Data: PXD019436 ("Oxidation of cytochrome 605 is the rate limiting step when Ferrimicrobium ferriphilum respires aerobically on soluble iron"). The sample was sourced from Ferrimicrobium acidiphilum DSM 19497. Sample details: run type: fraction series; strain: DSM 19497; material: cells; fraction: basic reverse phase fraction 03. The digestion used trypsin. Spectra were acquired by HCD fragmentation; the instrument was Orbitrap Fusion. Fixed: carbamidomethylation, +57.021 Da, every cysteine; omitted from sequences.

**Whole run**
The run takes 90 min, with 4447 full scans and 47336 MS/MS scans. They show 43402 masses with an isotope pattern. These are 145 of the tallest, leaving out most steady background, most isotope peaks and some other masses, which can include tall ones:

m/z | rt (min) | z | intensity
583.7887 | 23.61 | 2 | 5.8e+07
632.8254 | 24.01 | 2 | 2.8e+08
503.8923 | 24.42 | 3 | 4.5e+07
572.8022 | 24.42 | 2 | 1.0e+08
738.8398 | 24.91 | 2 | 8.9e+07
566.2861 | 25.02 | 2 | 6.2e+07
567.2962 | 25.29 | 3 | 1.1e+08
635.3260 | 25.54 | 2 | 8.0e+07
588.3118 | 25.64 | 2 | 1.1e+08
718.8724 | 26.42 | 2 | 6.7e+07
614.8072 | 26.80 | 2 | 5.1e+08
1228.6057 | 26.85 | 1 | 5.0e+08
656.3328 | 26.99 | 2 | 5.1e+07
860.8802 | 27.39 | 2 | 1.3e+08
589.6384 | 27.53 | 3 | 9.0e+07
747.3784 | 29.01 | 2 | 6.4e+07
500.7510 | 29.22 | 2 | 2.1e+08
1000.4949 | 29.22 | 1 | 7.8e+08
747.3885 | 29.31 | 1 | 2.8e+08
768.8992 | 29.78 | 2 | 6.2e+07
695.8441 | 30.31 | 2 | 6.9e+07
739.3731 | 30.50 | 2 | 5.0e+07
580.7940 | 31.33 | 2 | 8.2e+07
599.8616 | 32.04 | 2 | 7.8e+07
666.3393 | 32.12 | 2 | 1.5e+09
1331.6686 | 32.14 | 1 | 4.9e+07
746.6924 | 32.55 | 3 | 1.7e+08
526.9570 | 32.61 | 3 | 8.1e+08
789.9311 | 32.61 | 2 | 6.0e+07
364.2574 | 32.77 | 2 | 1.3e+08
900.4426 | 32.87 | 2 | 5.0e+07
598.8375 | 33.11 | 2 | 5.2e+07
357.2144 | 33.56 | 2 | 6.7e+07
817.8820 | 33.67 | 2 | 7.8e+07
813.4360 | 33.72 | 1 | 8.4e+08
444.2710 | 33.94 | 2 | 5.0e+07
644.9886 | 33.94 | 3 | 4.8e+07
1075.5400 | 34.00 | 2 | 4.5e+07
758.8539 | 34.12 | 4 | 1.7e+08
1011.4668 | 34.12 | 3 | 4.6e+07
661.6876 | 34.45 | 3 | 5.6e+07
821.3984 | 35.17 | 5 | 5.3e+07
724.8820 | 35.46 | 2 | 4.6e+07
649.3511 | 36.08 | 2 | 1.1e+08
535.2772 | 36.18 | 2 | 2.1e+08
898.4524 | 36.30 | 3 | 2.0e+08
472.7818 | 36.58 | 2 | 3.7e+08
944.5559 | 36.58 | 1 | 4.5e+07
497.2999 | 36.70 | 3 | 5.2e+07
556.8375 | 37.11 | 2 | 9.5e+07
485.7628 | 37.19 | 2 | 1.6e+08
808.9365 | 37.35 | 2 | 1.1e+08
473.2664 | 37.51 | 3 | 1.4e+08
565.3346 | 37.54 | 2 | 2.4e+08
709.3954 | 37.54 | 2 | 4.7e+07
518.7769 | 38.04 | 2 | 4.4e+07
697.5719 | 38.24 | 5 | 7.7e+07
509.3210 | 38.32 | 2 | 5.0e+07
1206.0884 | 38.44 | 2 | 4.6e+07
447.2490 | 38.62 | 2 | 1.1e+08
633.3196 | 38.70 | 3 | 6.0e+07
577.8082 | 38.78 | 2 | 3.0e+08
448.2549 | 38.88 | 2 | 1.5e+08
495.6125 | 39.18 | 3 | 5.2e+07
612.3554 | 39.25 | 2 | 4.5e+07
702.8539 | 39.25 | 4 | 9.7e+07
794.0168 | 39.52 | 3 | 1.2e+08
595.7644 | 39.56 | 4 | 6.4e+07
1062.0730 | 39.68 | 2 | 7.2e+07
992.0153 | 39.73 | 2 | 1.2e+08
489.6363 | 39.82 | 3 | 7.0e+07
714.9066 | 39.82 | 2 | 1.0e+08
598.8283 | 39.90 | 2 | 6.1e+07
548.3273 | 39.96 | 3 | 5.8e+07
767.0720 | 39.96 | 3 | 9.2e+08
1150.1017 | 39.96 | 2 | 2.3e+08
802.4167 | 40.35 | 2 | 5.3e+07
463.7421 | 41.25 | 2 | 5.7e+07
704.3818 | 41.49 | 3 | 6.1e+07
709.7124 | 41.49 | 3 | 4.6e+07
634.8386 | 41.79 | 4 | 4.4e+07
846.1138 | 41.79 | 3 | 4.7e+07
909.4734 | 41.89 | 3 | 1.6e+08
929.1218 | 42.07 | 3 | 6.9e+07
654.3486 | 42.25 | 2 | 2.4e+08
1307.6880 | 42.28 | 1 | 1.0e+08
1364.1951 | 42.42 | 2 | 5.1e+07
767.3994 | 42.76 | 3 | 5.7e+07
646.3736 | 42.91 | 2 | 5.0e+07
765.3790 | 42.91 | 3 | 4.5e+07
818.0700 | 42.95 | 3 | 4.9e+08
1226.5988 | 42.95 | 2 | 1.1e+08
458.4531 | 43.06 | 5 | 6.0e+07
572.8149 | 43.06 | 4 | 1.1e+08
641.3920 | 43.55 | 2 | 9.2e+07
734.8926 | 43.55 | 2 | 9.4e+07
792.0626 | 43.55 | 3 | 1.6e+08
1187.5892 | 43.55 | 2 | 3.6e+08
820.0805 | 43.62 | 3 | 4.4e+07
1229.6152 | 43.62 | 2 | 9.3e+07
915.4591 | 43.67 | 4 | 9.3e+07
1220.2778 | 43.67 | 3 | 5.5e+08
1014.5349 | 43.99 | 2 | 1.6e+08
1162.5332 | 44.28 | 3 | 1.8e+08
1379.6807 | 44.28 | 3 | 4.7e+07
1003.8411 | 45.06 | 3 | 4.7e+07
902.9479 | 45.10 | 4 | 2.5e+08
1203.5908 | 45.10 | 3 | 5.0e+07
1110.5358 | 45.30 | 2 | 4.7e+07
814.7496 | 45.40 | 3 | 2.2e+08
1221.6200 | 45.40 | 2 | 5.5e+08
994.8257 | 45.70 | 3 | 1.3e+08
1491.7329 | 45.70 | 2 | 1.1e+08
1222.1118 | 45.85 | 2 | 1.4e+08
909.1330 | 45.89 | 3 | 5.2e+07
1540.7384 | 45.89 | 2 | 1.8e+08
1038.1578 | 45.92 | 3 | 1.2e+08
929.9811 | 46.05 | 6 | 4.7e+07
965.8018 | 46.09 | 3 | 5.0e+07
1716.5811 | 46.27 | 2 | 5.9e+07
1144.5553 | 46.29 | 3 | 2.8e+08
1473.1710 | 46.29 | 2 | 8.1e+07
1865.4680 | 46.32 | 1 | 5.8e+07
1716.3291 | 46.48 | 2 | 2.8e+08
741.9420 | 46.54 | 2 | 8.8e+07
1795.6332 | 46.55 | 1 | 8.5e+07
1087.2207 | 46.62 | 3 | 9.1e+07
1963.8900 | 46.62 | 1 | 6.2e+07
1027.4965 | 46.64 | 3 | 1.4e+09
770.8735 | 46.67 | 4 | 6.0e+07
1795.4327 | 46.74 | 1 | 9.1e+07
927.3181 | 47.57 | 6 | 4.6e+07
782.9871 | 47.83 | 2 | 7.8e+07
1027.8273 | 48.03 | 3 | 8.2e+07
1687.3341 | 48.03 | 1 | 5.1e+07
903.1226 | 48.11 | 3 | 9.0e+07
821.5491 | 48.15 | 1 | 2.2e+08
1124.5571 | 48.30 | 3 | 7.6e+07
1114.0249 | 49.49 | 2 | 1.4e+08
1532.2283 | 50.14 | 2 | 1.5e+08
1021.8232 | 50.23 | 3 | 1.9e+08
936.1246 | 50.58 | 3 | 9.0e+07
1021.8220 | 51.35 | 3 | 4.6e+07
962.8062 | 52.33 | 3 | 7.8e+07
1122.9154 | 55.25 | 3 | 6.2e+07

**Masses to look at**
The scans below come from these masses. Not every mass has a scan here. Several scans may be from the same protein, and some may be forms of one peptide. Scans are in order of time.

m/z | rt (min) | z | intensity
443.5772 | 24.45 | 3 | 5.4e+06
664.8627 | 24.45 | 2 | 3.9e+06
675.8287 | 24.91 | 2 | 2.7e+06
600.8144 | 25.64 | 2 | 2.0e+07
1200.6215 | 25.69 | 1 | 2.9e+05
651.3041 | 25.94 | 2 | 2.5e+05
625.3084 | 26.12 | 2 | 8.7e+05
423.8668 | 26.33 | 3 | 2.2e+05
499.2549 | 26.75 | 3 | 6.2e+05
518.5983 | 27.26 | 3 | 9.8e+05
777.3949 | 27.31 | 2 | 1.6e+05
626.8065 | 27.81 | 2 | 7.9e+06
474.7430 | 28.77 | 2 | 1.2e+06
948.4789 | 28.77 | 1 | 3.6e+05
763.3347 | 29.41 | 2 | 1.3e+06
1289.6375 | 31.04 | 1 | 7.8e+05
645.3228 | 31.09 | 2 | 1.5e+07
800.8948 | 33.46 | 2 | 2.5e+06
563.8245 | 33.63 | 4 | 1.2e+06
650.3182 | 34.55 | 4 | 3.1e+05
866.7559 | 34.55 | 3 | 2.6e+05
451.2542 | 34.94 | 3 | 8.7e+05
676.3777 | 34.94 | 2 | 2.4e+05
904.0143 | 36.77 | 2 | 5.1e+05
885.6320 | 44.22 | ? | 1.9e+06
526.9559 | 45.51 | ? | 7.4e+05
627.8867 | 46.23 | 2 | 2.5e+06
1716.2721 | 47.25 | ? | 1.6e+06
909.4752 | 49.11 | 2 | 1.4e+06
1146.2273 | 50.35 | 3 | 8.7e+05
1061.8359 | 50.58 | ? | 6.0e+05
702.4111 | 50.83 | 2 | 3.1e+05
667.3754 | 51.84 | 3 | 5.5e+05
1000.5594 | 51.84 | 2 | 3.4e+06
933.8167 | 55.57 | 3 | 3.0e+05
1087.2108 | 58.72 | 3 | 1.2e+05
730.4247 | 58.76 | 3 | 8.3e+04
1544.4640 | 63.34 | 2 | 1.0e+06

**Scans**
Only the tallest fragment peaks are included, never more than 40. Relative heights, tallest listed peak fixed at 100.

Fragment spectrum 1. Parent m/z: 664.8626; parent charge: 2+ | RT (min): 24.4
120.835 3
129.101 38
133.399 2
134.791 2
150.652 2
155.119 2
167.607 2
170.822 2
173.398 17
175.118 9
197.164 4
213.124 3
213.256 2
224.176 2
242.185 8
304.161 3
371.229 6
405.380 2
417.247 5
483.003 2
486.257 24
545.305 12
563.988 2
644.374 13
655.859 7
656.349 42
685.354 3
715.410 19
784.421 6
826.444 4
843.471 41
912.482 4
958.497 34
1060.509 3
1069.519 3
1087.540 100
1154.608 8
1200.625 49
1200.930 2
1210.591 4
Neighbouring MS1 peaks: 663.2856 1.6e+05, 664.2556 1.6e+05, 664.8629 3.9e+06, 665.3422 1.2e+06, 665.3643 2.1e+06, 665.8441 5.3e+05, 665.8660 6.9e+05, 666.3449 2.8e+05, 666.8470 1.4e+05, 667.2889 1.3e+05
Interpretation: KIEDQAVQLER
Confidence in the match: firm
Source protein: Uncharacterized protein (FEAC_06660, A0A0D8FYN0)
Interpreted peaks:
y1: 175.118
y2: 304.161
y3: 417.247
y4: 545.305
y5: 644.374
y6: 715.410
y7: 843.471
y8: 958.497
y9: 1087.540
y10: 1200.625
b2: 242.185
b3: 371.229
b4: 486.257
b6: 685.354
b7: 784.421
b8: 912.482
b10: 1154.608
y7-NH3: 826.444
y9-H2O: 1069.519
b2-H2O: 224.176
p-H2O^2: 655.859
p-NH3^2: 656.349

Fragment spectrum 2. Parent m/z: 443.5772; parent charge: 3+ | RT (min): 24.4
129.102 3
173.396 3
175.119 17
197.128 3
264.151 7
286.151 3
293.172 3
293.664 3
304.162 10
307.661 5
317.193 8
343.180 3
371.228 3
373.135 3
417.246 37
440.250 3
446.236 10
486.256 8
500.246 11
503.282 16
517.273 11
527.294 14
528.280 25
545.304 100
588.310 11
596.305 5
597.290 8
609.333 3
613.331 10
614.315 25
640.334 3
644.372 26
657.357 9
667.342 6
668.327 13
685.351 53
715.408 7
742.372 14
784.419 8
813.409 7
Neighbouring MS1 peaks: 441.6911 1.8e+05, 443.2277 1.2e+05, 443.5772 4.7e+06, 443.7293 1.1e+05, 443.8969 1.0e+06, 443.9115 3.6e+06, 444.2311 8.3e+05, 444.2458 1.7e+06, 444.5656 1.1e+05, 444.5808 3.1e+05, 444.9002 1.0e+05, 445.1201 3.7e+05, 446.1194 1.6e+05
The same neutral mass as scan 1, in a different charge state and at about the same time. The peaks in common include scan 1's b6, b7, y1, y2, y3, y4, y5 and y6.
Interpretation: KIEDQAVQLER
Confidence in the match: firm
Source protein: Uncharacterized protein (FEAC_06660, A0A0D8FYN0)
Interpreted peaks:
y1: 175.119
y2: 304.162
y3: 417.246
y4: 545.304
y5: 644.372
y6: 715.408
b3: 371.228
b4: 486.256
b5: 614.315
b5^2: 307.661
b6: 685.351
b6^2: 343.180
b7: 784.419
y2-H2O: 286.151
y4-H2O: 527.294
y4-NH3: 528.280
y4-H2O^2: 264.151
b5-H2O: 596.305
b5-NH3: 597.290
b6-H2O: 667.342
b6-NH3: 668.327
a6: 657.357
int(EDQ): 373.135
Probable second peptide in the scan: IRDDLEAAEAAR/3 at m/z 443.90, with y3 317.193, y4 446.236, b4 500.246, y5 517.273, y6 588.310, b5 613.331, b6 742.372, b7 813.409

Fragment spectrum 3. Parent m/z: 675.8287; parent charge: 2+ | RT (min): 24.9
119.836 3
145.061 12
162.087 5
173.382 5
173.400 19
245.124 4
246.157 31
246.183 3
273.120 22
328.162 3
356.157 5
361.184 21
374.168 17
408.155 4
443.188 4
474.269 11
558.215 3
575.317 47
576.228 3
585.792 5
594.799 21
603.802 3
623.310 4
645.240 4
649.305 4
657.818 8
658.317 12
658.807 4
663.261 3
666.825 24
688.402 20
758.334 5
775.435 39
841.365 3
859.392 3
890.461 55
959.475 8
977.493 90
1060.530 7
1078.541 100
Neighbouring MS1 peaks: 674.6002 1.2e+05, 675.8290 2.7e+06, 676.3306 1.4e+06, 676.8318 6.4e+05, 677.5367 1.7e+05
Interpretation: SGQTSDSITIDAR
Confidence in the match: firm
Source protein: D-threo-3-hydroxyaspartate dehydratase (dthadh, A0A0D8FR25)
Interpreted peaks:
y2: 246.157
y3: 361.184
y4: 474.269
y5: 575.317
y6: 688.402
y7: 775.435
y8: 890.461
y9: 977.493
y10: 1078.541
y11^2: 603.802
b2: 145.061
b3: 273.120
b4: 374.168
b6: 576.228
b7: 663.261
y9-H2O: 959.475
y10-H2O: 1060.530
y11-H2O^2: 594.799
y12-H2O^2: 623.310
b4-H2O: 356.157
b5-H2O: 443.188
b6-H2O: 558.215
b8-H2O: 758.334
a3: 245.124
p-H2O^2: 666.825

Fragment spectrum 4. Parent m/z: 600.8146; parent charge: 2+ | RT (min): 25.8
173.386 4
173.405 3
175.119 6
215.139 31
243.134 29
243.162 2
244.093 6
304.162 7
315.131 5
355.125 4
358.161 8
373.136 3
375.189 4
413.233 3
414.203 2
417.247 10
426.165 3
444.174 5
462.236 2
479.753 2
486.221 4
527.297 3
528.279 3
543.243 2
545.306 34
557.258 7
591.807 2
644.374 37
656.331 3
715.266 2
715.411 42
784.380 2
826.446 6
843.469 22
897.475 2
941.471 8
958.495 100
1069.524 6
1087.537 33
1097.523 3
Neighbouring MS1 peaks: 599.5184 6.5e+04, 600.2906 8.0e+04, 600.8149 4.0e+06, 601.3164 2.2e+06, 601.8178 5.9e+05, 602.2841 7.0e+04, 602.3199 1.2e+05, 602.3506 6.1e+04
Against scan 2, the neutral mass is about 128.10 Da lighter. Recurring here: scan 2's y1, y2, y3, y4, y5 and y6. Shifted by that mass: scan 2's b3 to 243.134 (b2 here), b4 to 358.161 (b3 here), b5 to 486.221 (b4 here), b6 to 557.258 (b5 here), b7 to 656.331 (b6 here).
Interpretation: IEDQAVQLER
Confidence in the match: firm
Source protein: Uncharacterized protein (FEAC_06660, A0A0D8FYN0)
Interpreted peaks:
y1: 175.119
y2: 304.162
y3: 417.247
y4: 545.306
y5: 644.374
y6: 715.411
y7: 843.469
y8: 958.495
y8^2: 479.753
y9: 1087.537
b2: 243.134
b3: 358.161
b4: 486.221
b5: 557.258
b6: 656.331
b7: 784.380
b8: 897.475
y4-H2O: 527.297
y4-NH3: 528.279
y7-NH3: 826.446
y7-H2O^2: 413.233
y8-NH3: 941.471
y9-H2O: 1069.524
a2: 215.139
p-H2O^2: 591.807
int(DQ): 244.093
int(DQA): 315.131
int(EDQ-H2O): 355.125
int(EDQ): 373.136
int(EDQA): 444.174

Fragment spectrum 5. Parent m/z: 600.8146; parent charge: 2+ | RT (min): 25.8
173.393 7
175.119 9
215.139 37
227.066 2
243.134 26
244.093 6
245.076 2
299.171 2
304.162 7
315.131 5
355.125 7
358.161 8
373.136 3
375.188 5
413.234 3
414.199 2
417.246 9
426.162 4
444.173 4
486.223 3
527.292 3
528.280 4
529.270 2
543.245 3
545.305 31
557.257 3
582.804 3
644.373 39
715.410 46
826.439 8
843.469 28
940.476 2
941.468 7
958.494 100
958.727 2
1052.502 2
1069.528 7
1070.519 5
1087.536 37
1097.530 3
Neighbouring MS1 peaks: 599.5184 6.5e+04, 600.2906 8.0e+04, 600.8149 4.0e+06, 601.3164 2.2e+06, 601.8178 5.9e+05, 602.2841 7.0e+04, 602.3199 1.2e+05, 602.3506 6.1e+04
The same precursor as scan 4 and at about the same time. Shared peaks include scan 4's y2, y3, y4, y5, y6, y7, y8 and y9.
Interpretation: IEDQAVQLER
Confidence in the match: firm
Source protein: Uncharacterized protein (FEAC_06660, A0A0D8FYN0)
Interpreted peaks:
y1: 175.119
y2: 304.162
y3: 417.246
y4: 545.305
y5: 644.373
y6: 715.410
y7: 843.469
y8: 958.494
y9: 1087.536
b2: 243.134
b3: 358.161
b4: 486.223
b5: 557.257
y4-H2O: 527.292
y4-NH3: 528.280
y7-NH3: 826.439
y7-H2O^2: 413.234
y8-NH3: 941.468
y9-H2O: 1069.528
y9-NH3: 1070.519
a2: 215.139
int(ED-H2O): 227.066
int(DQ): 244.093
int(ED): 245.076
int(QAV): 299.171
int(DQA): 315.131
int(EDQ-H2O): 355.125
int(EDQ): 373.136
int(DQAV): 414.199
int(EDQA): 444.173

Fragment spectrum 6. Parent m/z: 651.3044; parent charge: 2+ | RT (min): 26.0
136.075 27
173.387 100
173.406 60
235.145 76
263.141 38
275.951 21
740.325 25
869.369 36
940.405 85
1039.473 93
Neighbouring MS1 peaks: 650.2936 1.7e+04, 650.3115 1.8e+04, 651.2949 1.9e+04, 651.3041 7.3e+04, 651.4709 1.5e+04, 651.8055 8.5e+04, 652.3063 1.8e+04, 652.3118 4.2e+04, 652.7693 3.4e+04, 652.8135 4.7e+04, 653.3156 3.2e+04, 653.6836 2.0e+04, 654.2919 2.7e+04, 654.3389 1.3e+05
Interpretation: YVVAEDEYSAR
Confidence in the match: good
Source protein: Carbon monoxide dehydrogenase large chain (cutL2, A0A0D8FV27)
Interpreted peaks:
y6: 740.325
y7: 869.369
y8: 940.405
y9: 1039.473
b2: 263.141
a2: 235.145
imm. Y: 136.075

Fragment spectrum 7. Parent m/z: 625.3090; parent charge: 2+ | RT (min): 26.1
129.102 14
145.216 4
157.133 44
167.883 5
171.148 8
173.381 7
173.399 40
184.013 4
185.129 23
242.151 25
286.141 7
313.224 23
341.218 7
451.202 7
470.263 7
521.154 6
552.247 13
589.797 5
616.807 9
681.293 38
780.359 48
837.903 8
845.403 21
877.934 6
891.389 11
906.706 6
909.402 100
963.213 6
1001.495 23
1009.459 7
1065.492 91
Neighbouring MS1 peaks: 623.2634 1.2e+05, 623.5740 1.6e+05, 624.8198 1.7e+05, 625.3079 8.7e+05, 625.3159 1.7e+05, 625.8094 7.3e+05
Interpretation: AIGVEVETM(+15.99)ER
Confidence in the match: firm
Source protein: DL-methionine transporter ATP-binding subunit (FEAC_07280, A0A0D8FWE3)
Interpreted peaks:
y3: 451.202
y4: 552.247
y5: 681.293
y6: 780.359
y7: 909.402
y9: 1065.492
y10^2: 589.797
b2: 185.129
b3: 242.151
b4: 341.218
b5: 470.263
y7-CH4SO: 845.403
y7-H2O: 891.389
y9-CH4SO: 1001.495
a2: 157.133
a4: 313.224
int(GVE): 286.141

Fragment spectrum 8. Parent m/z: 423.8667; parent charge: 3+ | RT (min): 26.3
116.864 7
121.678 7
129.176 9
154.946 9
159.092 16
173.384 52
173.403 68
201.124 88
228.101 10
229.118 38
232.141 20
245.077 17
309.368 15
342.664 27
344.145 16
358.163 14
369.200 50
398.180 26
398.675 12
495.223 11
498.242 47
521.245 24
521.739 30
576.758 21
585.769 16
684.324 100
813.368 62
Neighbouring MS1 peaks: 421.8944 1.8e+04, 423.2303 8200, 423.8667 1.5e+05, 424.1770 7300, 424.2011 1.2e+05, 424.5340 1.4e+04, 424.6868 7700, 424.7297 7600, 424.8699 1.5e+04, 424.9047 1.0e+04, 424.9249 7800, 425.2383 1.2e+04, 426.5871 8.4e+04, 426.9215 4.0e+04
Interpretation: VEDLEWEHGR
Confidence in the match: firm
Source protein: Carbon monoxide dehydrogenase large chain (cutL2, A0A0D8FV27)
Interpreted peaks:
y2: 232.141
y3: 369.200
y4: 498.242
y5: 684.324
y5^2: 342.664
y6: 813.368
y8^2: 521.245
y9^2: 585.769
b2: 229.118
b3: 344.145
y6-H2O^2: 398.180
y6-NH3^2: 398.675
y9-H2O^2: 576.758
a2: 201.124
int(ED): 245.077
int(EDL): 358.163
imm. W: 159.092

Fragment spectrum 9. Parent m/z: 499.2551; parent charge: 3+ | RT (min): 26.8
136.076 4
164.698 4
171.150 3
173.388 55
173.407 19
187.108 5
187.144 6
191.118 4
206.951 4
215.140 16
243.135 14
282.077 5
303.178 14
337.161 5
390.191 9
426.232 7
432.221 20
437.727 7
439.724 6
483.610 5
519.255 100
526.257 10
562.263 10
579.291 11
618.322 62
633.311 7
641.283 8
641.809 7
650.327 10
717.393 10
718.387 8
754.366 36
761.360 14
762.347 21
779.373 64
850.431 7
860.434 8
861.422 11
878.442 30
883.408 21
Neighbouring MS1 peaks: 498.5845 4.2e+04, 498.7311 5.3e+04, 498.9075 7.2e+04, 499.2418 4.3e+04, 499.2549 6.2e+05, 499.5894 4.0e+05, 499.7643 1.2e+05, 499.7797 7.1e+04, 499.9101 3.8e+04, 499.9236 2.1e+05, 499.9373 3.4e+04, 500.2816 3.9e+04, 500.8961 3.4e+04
Interpretation: QHALEAEVVSQ(+0.98)AGR
Confidence in the match: firm
Source protein: Protein translocase subunit SecA (secA, A0A0D8FVV7)
Interpreted peaks:
y3: 303.178
y4: 432.221
y5: 519.255
y6: 618.322
y7: 717.393
b3: 337.161
b5: 579.291
b6: 650.327
b7: 779.373
b7^2: 390.191
b8: 878.442
b8^2: 439.724
b5-NH3: 562.263
b7-H2O: 761.360
b7-NH3: 762.347
b8-H2O: 860.434
b8-NH3: 861.422
int(VS): 187.108
int(LE-CO): 215.140
int(LE): 243.135

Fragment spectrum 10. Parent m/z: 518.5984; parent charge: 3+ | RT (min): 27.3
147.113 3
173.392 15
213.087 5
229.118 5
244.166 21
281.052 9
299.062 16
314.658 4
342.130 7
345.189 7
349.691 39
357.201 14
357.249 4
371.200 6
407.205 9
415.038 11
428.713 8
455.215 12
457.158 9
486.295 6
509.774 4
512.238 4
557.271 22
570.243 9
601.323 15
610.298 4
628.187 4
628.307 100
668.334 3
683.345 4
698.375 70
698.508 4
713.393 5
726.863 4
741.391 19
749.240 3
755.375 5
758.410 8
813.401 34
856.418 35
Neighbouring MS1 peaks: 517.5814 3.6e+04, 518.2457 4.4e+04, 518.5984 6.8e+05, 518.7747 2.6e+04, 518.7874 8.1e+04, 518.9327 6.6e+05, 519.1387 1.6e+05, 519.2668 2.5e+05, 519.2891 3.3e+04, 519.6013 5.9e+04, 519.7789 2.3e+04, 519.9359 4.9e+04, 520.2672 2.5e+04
Interpretation: TSRPDAIDPDEIPK
Confidence in the match: firm
Source protein: Glycerol-3-phosphate responsive antiterminator (FEAC_21430, A0A0D8FV75)
Interpreted peaks:
y1: 147.113
y2: 244.166
y3: 357.249
y4: 486.295
y5: 601.323
y6: 698.375
y6^2: 349.691
y7: 813.401
y7^2: 407.205
b3: 345.189
b5: 557.271
b6: 628.307
b6^2: 314.658
b7: 741.391
b7^2: 371.200
b8: 856.418
b8^2: 428.713
b6-H2O: 610.298
a7: 713.393
int(PD): 213.087
int(ID): 229.118
int(PDE): 342.130
int(PDEI): 455.215
int(DPDE): 457.158
int(PDAID): 512.238

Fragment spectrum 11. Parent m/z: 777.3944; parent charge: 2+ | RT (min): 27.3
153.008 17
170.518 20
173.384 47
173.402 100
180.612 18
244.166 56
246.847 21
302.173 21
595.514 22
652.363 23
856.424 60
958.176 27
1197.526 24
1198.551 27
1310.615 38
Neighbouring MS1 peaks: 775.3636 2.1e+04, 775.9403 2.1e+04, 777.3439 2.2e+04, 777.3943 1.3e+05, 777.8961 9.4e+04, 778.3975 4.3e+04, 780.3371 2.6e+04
Interpretation: TSRPDAIDPDEIPK
Confidence in the match: tentative
Source protein: Glycerol-3-phosphate responsive antiterminator (FEAC_21430, A0A0D8FV75), if the peptide is right
Interpreted peaks:
y2: 244.166
b8: 856.424
b11: 1197.526
b12: 1310.615

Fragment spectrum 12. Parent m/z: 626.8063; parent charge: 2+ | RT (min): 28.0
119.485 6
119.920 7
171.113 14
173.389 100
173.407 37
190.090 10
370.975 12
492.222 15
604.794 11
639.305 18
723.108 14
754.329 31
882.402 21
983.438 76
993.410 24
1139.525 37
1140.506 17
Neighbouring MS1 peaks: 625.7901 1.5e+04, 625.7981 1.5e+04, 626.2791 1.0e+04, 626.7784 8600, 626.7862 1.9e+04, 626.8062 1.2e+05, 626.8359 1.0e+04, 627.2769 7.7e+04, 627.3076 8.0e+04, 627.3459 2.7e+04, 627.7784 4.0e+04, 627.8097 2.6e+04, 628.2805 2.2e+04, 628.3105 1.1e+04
Interpretation: IGVTQDFEESK
Confidence in the match: firm
Source protein: 3-phenylpropionate/cinnamic acid dioxygenase ferredoxin subunit (hcaC, A0A0D8FYA2)
Interpreted peaks:
y5: 639.305
y6: 754.329
y8: 983.438
y10: 1139.525
b2: 171.113

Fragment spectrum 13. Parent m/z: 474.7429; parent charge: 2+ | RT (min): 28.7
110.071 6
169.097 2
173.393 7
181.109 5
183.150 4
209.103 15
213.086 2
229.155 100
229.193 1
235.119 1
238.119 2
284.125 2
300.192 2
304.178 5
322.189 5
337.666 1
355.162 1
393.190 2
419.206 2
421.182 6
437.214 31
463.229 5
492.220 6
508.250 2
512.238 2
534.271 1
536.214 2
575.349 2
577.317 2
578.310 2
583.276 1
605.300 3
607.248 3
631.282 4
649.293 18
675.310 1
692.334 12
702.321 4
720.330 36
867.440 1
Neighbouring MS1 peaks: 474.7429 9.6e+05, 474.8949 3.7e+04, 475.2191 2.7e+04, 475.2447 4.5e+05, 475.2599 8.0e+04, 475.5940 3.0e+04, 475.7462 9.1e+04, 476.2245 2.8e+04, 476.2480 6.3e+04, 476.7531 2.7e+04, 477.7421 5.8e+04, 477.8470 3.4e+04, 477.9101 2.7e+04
Interpretation: HALDPDAPI
Confidence in the match: firm
Source protein: Carbon monoxide dehydrogenase large chain (cutL2, A0A0D8FV27)
Interpreted peaks:
y2: 229.155
y3: 300.192
b2: 209.103
b3: 322.189
b4: 437.214
b5: 534.271
b6: 649.293
b7: 720.330
b3-H2O: 304.178
b4-H2O: 419.206
b6-H2O: 631.282
b7-H2O: 702.321
a2: 181.109
a7: 692.334
int(AP): 169.097
int(DP): 213.086
int(PDA): 284.125
imm. H: 110.071

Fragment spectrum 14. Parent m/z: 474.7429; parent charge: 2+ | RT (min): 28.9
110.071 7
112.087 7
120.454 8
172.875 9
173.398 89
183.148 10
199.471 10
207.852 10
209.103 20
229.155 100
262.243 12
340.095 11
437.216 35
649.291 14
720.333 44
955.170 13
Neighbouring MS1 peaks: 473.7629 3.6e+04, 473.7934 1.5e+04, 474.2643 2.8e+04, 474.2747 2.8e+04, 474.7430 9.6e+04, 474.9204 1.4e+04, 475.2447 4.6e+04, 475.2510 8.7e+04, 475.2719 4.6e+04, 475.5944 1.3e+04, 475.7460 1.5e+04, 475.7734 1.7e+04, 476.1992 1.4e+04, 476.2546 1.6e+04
The same precursor as scan 13 and at about the same time. Recurring here: scan 13's b2, b4, b6, b7 and y2.
Interpretation: HALDPDAPI
Confidence in the match: firm
Source protein: Carbon monoxide dehydrogenase large chain (cutL2, A0A0D8FV27)
Interpreted peaks:
y2: 229.155
b2: 209.103
b4: 437.216
b6: 649.291
b7: 720.333
imm. H: 110.071

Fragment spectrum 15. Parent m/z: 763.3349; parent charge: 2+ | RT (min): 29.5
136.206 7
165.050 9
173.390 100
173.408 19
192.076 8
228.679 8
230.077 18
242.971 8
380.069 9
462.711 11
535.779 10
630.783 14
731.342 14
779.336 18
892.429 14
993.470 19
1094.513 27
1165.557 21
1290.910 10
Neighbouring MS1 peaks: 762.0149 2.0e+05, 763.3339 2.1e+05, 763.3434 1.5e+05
Interpretation: DNMATTLDDM(+15.99)VQR
Confidence in the match: firm
Source protein: Protein translocase subunit SecA (secA, A0A0D8FVV7)
Interpreted peaks:
y6: 779.336
y7: 892.429
y8: 993.470
y9: 1094.513
y10: 1165.557
b2: 230.077
p-CH4SO^2: 731.342

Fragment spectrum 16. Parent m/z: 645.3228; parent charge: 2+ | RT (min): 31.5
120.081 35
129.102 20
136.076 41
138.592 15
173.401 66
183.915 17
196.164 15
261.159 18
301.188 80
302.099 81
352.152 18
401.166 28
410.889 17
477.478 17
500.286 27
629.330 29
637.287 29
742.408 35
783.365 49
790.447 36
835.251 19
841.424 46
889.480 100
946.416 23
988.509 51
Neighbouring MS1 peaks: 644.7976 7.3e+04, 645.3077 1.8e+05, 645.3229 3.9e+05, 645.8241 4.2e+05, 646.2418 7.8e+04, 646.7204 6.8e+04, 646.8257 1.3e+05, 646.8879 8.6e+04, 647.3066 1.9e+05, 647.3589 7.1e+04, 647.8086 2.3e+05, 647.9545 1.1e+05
Interpretation: DGEVFLEAQPGK
Confidence in the match: firm
Source protein: 3-phenylpropionate/cinnamic acid dioxygenase ferredoxin subunit (hcaC, A0A0D8FYA2)
Interpreted peaks:
y3: 301.188
y5: 500.286
y6: 629.330
y7: 742.408
y8: 889.480
b3: 302.099
b4: 401.166
y1-H2O: 129.102
int(FL): 261.159
imm. F: 120.081

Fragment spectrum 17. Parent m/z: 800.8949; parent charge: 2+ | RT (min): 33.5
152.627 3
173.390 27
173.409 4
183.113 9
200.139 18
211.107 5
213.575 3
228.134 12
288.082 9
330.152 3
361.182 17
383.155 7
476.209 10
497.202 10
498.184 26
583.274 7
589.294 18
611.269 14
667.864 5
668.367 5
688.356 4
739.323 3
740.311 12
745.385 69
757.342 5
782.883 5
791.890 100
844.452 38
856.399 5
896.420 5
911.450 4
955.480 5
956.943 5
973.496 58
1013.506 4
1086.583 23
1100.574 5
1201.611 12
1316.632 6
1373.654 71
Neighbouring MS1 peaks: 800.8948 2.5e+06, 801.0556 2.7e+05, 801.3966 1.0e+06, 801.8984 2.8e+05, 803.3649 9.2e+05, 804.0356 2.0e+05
Interpretation: QVGDDIEVGVIDGER
Confidence in the match: firm
Source protein: Uncharacterized protein (FEAC_22270, A0A0D8FRX5)
Interpreted peaks:
y3: 361.182
y4: 476.209
y5: 589.294
y6: 688.356
y7: 745.385
y8: 844.452
y9: 973.496
y10: 1086.583
y11: 1201.611
y12: 1316.632
y13: 1373.654
b2: 228.134
b7: 757.342
b8: 856.399
y9-H2O: 955.480
b2-NH3: 211.107
b4-NH3: 383.155
b5-H2O: 497.202
b5-NH3: 498.184
b6-NH3: 611.269
b7-H2O: 739.323
b7-NH3: 740.311
a2: 200.139
p-H2O^2: 791.890
int(GDD): 288.082

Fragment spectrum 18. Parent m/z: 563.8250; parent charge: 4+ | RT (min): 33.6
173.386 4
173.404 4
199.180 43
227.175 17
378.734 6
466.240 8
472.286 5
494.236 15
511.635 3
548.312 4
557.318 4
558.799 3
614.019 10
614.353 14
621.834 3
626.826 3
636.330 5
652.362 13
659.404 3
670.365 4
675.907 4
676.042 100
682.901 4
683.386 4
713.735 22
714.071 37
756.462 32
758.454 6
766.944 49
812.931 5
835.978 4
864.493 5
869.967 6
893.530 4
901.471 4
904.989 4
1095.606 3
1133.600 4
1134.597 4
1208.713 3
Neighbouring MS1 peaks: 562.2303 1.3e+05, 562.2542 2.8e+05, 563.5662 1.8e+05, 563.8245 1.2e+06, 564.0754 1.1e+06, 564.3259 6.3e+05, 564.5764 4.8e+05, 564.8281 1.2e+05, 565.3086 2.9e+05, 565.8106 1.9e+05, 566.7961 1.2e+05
Interpretation: LLAN(+0.98)LGHPAGVITTHPSAVIAAK
Confidence in the match: good
Source protein: Glycerol-3-phosphate responsive antiterminator (FEAC_21430, A0A0D8FV75)
Interpreted peaks:
y7: 659.404
y8: 756.462
y8^2: 378.734
y11^2: 548.312
y14^2: 682.901
y16^2: 766.944
y16^3: 511.635
y17^3: 557.318
y19^3: 614.019
y20^3: 652.362
y21^3: 676.042
y22^3: 713.735
b2: 227.175
a2: 199.180
y19^3 M+1: 614.353
y22^3 M+1: 714.071

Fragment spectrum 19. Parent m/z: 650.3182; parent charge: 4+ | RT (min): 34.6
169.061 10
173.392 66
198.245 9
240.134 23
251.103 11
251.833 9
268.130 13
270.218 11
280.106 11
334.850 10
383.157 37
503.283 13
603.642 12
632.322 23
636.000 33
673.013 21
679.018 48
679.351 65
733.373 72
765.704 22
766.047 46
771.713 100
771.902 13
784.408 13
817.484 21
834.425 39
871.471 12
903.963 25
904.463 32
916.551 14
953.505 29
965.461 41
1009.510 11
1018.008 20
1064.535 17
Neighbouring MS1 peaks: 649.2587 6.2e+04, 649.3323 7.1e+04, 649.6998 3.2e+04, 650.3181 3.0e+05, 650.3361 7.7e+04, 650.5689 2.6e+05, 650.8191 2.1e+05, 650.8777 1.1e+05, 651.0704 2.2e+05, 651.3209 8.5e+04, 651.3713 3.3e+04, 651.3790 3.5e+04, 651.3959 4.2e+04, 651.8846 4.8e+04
Interpretation: EGVDYEVDEEKKIVMTTEDGIAK
Confidence in the match: good
Source protein: Protein translocase subunit SecA (secA, A0A0D8FVV7)
Interpreted peaks:
y5: 503.283
y6: 632.322
y7: 733.373
y8: 834.425
y9: 965.461
y10: 1064.535
y16^2: 903.963
y17^2: 953.505
y17^3: 636.000
y18^2: 1018.008
y18^3: 679.018
y20^3: 771.713
y18-NH3^2: 1009.510
b2-H2O: 169.061
b3-H2O: 268.130
b4-H2O: 383.157
y18^3 M+1: 679.351
y16^2 M+1: 904.463

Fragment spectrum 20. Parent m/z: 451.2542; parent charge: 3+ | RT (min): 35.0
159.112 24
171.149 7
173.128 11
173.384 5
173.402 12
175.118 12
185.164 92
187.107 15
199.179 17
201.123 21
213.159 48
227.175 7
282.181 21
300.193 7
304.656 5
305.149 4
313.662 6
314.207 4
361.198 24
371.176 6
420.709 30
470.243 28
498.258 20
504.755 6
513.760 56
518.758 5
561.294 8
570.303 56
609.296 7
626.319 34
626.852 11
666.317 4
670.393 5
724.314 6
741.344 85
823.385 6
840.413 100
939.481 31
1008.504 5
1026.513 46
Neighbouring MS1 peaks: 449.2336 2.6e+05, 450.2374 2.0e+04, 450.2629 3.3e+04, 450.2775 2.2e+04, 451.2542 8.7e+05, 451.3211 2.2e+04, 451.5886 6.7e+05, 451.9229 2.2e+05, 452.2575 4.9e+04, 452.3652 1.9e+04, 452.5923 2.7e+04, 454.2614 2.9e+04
Interpretation: VLLSVVDQHWR
Confidence in the match: firm
Source protein: Protein translocase subunit SecA (secA, A0A0D8FVV7)
Interpreted peaks:
y1: 175.118
y2: 361.198
y3: 498.258
y4: 626.319
y4^2: 313.662
y5: 741.344
y5^2: 371.176
y6: 840.413
y6^2: 420.709
y7: 939.481
y7^2: 470.243
y8: 1026.513
y8^2: 513.760
y9^2: 570.303
b2: 213.159
y4-NH3: 609.296
y4-NH3^2: 305.149
y5-NH3: 724.314
y6-NH3: 823.385
y8-H2O: 1008.504
y8-H2O^2: 504.755
y9-H2O^2: 561.294
a2: 185.164
int(SV-CO): 159.112
int(LS-CO): 173.128
int(SV): 187.107
int(LL-CO): 199.179
int(LS): 201.123
int(LL): 227.175
int(LSV-H2O): 282.181
int(LSV): 300.193
int(LLS): 314.207

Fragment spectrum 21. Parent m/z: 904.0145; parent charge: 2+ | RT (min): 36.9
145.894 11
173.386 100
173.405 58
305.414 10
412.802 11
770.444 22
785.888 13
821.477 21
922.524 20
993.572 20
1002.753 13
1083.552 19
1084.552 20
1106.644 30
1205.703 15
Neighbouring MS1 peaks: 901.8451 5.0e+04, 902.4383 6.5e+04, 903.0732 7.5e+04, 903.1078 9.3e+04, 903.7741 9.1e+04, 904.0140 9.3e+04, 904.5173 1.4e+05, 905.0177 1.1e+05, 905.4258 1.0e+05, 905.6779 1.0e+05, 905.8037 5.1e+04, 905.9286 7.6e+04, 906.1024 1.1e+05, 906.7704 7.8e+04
Interpretation: QVTTATVIATPSTLYIK
Confidence in the match: good
Source protein: Uncharacterized protein (FEAC_15850, A0A0D8FU46)
Interpreted peaks:
y7: 821.477
y8: 922.524
y10: 1106.644
y11: 1205.703

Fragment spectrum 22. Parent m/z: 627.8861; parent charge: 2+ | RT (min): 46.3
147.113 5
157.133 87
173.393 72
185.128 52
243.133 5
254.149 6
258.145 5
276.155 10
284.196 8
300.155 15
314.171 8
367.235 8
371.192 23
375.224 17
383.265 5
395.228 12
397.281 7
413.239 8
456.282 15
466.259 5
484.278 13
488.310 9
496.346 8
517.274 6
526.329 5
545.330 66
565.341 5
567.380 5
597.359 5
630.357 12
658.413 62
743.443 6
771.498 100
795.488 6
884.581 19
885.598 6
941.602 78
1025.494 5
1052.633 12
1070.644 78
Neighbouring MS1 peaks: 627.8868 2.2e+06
Interpretation: ALEGILLGLVEK
Confidence in the match: firm
Source protein: Uncharacterized protein (FEAC_22270, A0A0D8FRX5)
Interpreted peaks:
y1: 147.113
y2: 276.155
y3: 375.224
y4: 488.310
y5: 545.330
y6: 658.413
y7: 771.498
y8: 884.581
y9: 941.602
y10: 1070.644
b2: 185.128
b3: 314.171
b4: 371.192
b5: 484.278
b6: 597.359
y2-H2O: 258.145
y10-H2O: 1052.633
a2: 157.133
a5: 456.282
int(LE): 243.133
int(GIL): 284.196
int(LEG): 300.155
int(LGLV): 383.265
int(GILL): 397.281
int(LEGI): 413.239

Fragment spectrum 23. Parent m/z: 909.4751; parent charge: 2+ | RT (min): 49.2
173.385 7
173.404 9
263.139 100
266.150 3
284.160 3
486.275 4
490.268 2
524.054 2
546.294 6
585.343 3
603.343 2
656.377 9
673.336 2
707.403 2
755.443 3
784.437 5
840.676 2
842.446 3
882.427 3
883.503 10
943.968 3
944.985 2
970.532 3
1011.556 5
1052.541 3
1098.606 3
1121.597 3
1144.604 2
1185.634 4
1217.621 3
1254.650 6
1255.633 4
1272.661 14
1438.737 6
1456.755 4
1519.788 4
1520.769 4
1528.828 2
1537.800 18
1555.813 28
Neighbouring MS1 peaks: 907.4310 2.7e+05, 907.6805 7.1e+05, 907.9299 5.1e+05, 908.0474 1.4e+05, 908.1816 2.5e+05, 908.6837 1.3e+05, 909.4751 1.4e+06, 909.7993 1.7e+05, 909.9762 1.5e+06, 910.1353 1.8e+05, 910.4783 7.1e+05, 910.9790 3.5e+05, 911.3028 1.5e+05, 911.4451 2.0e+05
Interpretation: no reliable match

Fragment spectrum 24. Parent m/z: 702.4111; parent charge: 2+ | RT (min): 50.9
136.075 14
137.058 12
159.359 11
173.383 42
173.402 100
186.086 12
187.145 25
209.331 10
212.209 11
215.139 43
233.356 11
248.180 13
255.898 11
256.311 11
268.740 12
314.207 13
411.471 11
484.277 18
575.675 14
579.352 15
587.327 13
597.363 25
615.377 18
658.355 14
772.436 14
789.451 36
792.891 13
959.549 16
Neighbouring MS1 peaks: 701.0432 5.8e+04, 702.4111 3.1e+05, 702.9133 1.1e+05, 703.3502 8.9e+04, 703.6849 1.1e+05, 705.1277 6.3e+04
Interpretation: TLVSTLPVYLNAL
Confidence in the match: good
Source protein: Protein translocase subunit SecA (secA, A0A0D8FVV7)
Interpreted peaks:
y7: 789.451
b2: 215.139
b3: 314.207
b6: 615.377
y7-NH3: 772.436
b5-H2O: 484.277
b6-H2O: 597.363
a2: 187.145
int(PVYLNA): 658.355
imm. Y: 136.075

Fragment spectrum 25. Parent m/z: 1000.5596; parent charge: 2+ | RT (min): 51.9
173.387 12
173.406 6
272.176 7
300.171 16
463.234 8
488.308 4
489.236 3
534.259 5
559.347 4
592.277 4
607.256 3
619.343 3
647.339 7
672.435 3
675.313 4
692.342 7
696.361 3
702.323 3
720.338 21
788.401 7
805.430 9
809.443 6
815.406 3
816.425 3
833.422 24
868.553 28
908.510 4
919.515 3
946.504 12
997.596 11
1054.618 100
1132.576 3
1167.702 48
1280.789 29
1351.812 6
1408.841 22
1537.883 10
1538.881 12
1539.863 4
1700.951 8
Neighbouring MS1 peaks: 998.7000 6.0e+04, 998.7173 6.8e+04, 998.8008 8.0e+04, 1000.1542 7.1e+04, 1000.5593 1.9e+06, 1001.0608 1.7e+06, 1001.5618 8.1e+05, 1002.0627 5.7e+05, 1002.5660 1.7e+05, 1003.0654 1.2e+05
Interpretation: LWYEGALIGEPVLAELVK
Confidence in the match: firm
Source protein: DL-methionine transporter ATP-binding subunit (FEAC_07280, A0A0D8FWE3)
Interpreted peaks:
y4: 488.308
y5: 559.347
y6: 672.435
y8: 868.553
y9: 997.596
y10: 1054.618
y11: 1167.702
y12: 1280.789
y13: 1351.812
y14: 1408.841
y15: 1537.883
y16: 1700.951
b2: 300.171
b3: 463.234
b4: 592.277
b6: 720.338
b7: 833.422
b8: 946.504
b10: 1132.576
b6-H2O: 702.323
b7-H2O: 815.406
a2: 272.176
a6: 692.342
a7: 805.430
y15 M+1: 1538.881

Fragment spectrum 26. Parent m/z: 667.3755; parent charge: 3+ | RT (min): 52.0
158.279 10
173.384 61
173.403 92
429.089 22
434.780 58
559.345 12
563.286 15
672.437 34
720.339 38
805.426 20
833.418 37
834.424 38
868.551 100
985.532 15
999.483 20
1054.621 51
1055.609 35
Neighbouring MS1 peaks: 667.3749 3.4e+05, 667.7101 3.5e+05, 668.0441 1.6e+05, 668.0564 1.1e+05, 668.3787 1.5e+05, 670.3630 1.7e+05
The same neutral mass as scan 25, in a different charge state and at about the same time. Recurring here: that scan's b6, b7, y5, y6, y8 and y10.
Interpretation: LWYEGALIGEPVLAELVK
Confidence in the match: good
Source protein: DL-methionine transporter ATP-binding subunit (FEAC_07280, A0A0D8FWE3)
Interpreted peaks:
y5: 559.345
y6: 672.437
y8: 868.551
y8^2: 434.780
y10: 1054.621
b6: 720.339
b7: 833.418
b9-H2O: 985.532
a7: 805.426
b7 M+1: 834.424

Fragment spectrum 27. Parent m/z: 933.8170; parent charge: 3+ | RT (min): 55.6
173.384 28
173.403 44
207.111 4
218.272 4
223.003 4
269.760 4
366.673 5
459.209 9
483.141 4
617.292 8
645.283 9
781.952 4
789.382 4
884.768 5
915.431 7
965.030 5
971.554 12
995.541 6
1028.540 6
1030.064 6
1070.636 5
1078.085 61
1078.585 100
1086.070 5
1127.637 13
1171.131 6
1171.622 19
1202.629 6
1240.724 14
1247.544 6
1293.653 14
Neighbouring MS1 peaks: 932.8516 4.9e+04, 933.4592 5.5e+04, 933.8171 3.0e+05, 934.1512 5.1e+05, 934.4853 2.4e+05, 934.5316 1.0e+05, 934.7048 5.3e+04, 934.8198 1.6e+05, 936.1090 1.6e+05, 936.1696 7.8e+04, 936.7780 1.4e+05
Interpretation: LTDEWPEYQFHLLGVGEEILALAR
Confidence in the match: good
Source protein: N-acetyltransferase domain-containing protein (FEAC_27800, A0A0D8FQD7)
Interpreted peaks:
y9: 971.554
y10: 1070.636
y11: 1127.637
y12: 1240.724
y17^2: 965.030
y19^2: 1078.085
y20^2: 1171.131
b4: 459.209
b5: 645.283
a5: 617.292
y19^2 M+1: 1078.585

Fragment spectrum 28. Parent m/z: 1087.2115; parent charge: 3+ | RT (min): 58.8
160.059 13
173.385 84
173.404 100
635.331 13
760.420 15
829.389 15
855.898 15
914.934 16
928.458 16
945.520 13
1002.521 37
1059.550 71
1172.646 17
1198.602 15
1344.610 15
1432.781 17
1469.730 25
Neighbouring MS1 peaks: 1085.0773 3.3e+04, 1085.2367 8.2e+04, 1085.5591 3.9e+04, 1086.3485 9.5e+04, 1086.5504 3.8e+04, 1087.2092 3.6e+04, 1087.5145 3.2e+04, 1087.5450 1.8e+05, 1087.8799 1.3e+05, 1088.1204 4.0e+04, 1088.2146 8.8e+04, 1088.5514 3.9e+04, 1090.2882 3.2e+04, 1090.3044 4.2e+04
Interpretation: DPADVLAM(+15.99)VADTEPTWVFLLGGNAGEVLGASK
Confidence in the match: good
Source protein: Glycerol-3-phosphate responsive antiterminator (FEAC_21430, A0A0D8FV75)
Interpreted peaks:
y8: 760.420
y10: 945.520
y11: 1002.521
y12: 1059.550
y13: 1172.646
y15: 1432.781
b8: 829.389
b9: 928.458
b13: 1344.610

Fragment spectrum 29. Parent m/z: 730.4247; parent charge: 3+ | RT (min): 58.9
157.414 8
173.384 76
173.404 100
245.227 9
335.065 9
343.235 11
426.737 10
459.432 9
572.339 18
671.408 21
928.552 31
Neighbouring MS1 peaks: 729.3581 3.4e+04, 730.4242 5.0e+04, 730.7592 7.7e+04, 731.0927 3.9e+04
Interpretation: VGIYPGYVLSIVGSIVTGAPVK
Confidence in the match: tentative
Source protein: Carbon monoxide dehydrogenase large chain (cutL2, A0A0D8FV27), if the peptide is right
Interpreted peaks:
y3: 343.235
y6: 572.339
y7: 671.408
y10: 928.552

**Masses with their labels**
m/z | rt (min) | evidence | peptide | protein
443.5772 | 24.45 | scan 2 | KIEDQAVQLER | Uncharacterized protein (A0A0D8FYN0)
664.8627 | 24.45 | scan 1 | KIEDQAVQLER | Uncharacterized protein (A0A0D8FYN0)
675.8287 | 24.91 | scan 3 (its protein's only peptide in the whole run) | SGQTSDSITIDAR | dthadh (rests on one peptide)
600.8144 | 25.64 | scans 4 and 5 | IEDQAVQLER | Uncharacterized protein (A0A0D8FYN0)
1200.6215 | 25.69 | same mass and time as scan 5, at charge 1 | IEDQAVQLER | Uncharacterized protein (A0A0D8FYN0)
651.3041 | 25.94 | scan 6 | YVVAEDEYSAR | cutL2
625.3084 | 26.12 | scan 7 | AIGVEVETM(+15.99)ER | DL-methionine transporter ATP-binding subunit (A0A0D8FWE3)
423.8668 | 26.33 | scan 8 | VEDLEWEHGR | cutL2
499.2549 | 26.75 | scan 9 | QHALEAEVVSQ(+0.98)AGR | secA
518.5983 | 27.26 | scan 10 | TSRPDAIDPDEIPK | Glycerol-3-phosphate responsive antiterminator (A0A0D8FV75)
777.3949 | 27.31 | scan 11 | TSRPDAIDPDEIPK (uncertain) | Glycerol-3-phosphate responsive antiterminator (A0A0D8FV75), if the peptide is right
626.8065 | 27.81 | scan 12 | IGVTQDFEESK | hcaC
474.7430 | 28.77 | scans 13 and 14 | HALDPDAPI | cutL2
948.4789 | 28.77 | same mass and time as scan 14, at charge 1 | HALDPDAPI | cutL2
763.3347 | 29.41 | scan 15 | DNMATTLDDM(+15.99)VQR | secA
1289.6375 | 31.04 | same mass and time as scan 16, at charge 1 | DGEVFLEAQPGK | hcaC
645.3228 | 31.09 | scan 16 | DGEVFLEAQPGK | hcaC
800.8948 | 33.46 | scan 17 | QVGDDIEVGVIDGER | Uncharacterized protein (A0A0D8FRX5)
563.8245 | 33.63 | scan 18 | LLAN(+0.98)LGHPAGVITTHPSAVIAAK | Glycerol-3-phosphate responsive antiterminator (A0A0D8FV75)
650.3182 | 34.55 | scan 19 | EGVDYEVDEEKKIVMTTEDGIAK | secA
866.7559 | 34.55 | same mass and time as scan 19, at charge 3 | EGVDYEVDEEKKIVMTTEDGIAK | secA
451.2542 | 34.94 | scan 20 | VLLSVVDQHWR | secA
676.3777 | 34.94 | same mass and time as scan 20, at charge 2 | VLLSVVDQHWR | secA
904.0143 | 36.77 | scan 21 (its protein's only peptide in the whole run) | QVTTATVIATPSTLYIK | Uncharacterized protein (A0A0D8FU46) (rests on one peptide)
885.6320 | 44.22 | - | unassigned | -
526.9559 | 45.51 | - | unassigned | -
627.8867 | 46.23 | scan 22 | ALEGILLGLVEK | Uncharacterized protein (A0A0D8FRX5)
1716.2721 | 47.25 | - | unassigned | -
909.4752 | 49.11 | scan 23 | unassigned | -
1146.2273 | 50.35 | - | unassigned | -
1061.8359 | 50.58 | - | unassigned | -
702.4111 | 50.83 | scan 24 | TLVSTLPVYLNAL | secA
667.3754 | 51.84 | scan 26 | LWYEGALIGEPVLAELVK | DL-methionine transporter ATP-binding subunit (A0A0D8FWE3)
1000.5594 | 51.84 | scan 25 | LWYEGALIGEPVLAELVK | DL-methionine transporter ATP-binding subunit (A0A0D8FWE3)
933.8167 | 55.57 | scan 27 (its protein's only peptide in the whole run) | LTDEWPEYQFHLLGVGEEILALAR | N-acetyltransferase domain-containing protein (A0A0D8FQD7) (rests on one peptide)
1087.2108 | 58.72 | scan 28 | DPADVLAM(+15.99)VADTEPTWVFLLGGNAGEVLGASK | Glycerol-3-phosphate responsive antiterminator (A0A0D8FV75)
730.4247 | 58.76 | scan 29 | VGIYPGYVLSIVGSIVTGAPVK (uncertain) | cutL2, if the peptide is right
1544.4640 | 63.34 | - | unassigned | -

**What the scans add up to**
- Scans 1, 2, 4 and 5: 2 peptides of Uncharacterized protein (FEAC_06660, A0A0D8FYN0). These scans cover residues 94-104 of its 111 residues.
- Scans 6, 8, 13 and 14: 3 peptides of Carbon monoxide dehydrogenase large chain (cutL2, A0A0D8FV27). These scans cover residues 120-130, 151-159 and 597-606 of its 807 residues. Scan 29 may belong here too.
- Scans 7, 25 and 26: 2 peptides of DL-methionine transporter ATP-binding subunit (FEAC_07280, A0A0D8FWE3). These scans cover residues 7-24 and 64-74 of its 79 residues.
- Scans 9, 15, 19, 20 and 24: 5 peptides of Protein translocase subunit SecA (secA, A0A0D8FVV7). These scans cover residues 107-119, 188-200, 247-269, 464-477 and 763-773 of its 912 residues.
- Scans 10, 18 and 28: 3 peptides of Glycerol-3-phosphate responsive antiterminator (FEAC_21430, A0A0D8FV75). These scans cover residues 2-15, 22-53 and 81-103 of its 196 residues. Scan 11 may belong here too.
- Scans 12 and 16: 2 peptides of 3-phenylpropionate/cinnamic acid dioxygenase ferredoxin subunit (hcaC, A0A0D8FYA2). These scans cover residues 4-14 and 94-105 of its 119 residues.
- Scans 17 and 22: 2 peptides of Uncharacterized protein (FEAC_22270, A0A0D8FRX5). These scans cover residues 74-85 and 207-221 of its 233 residues.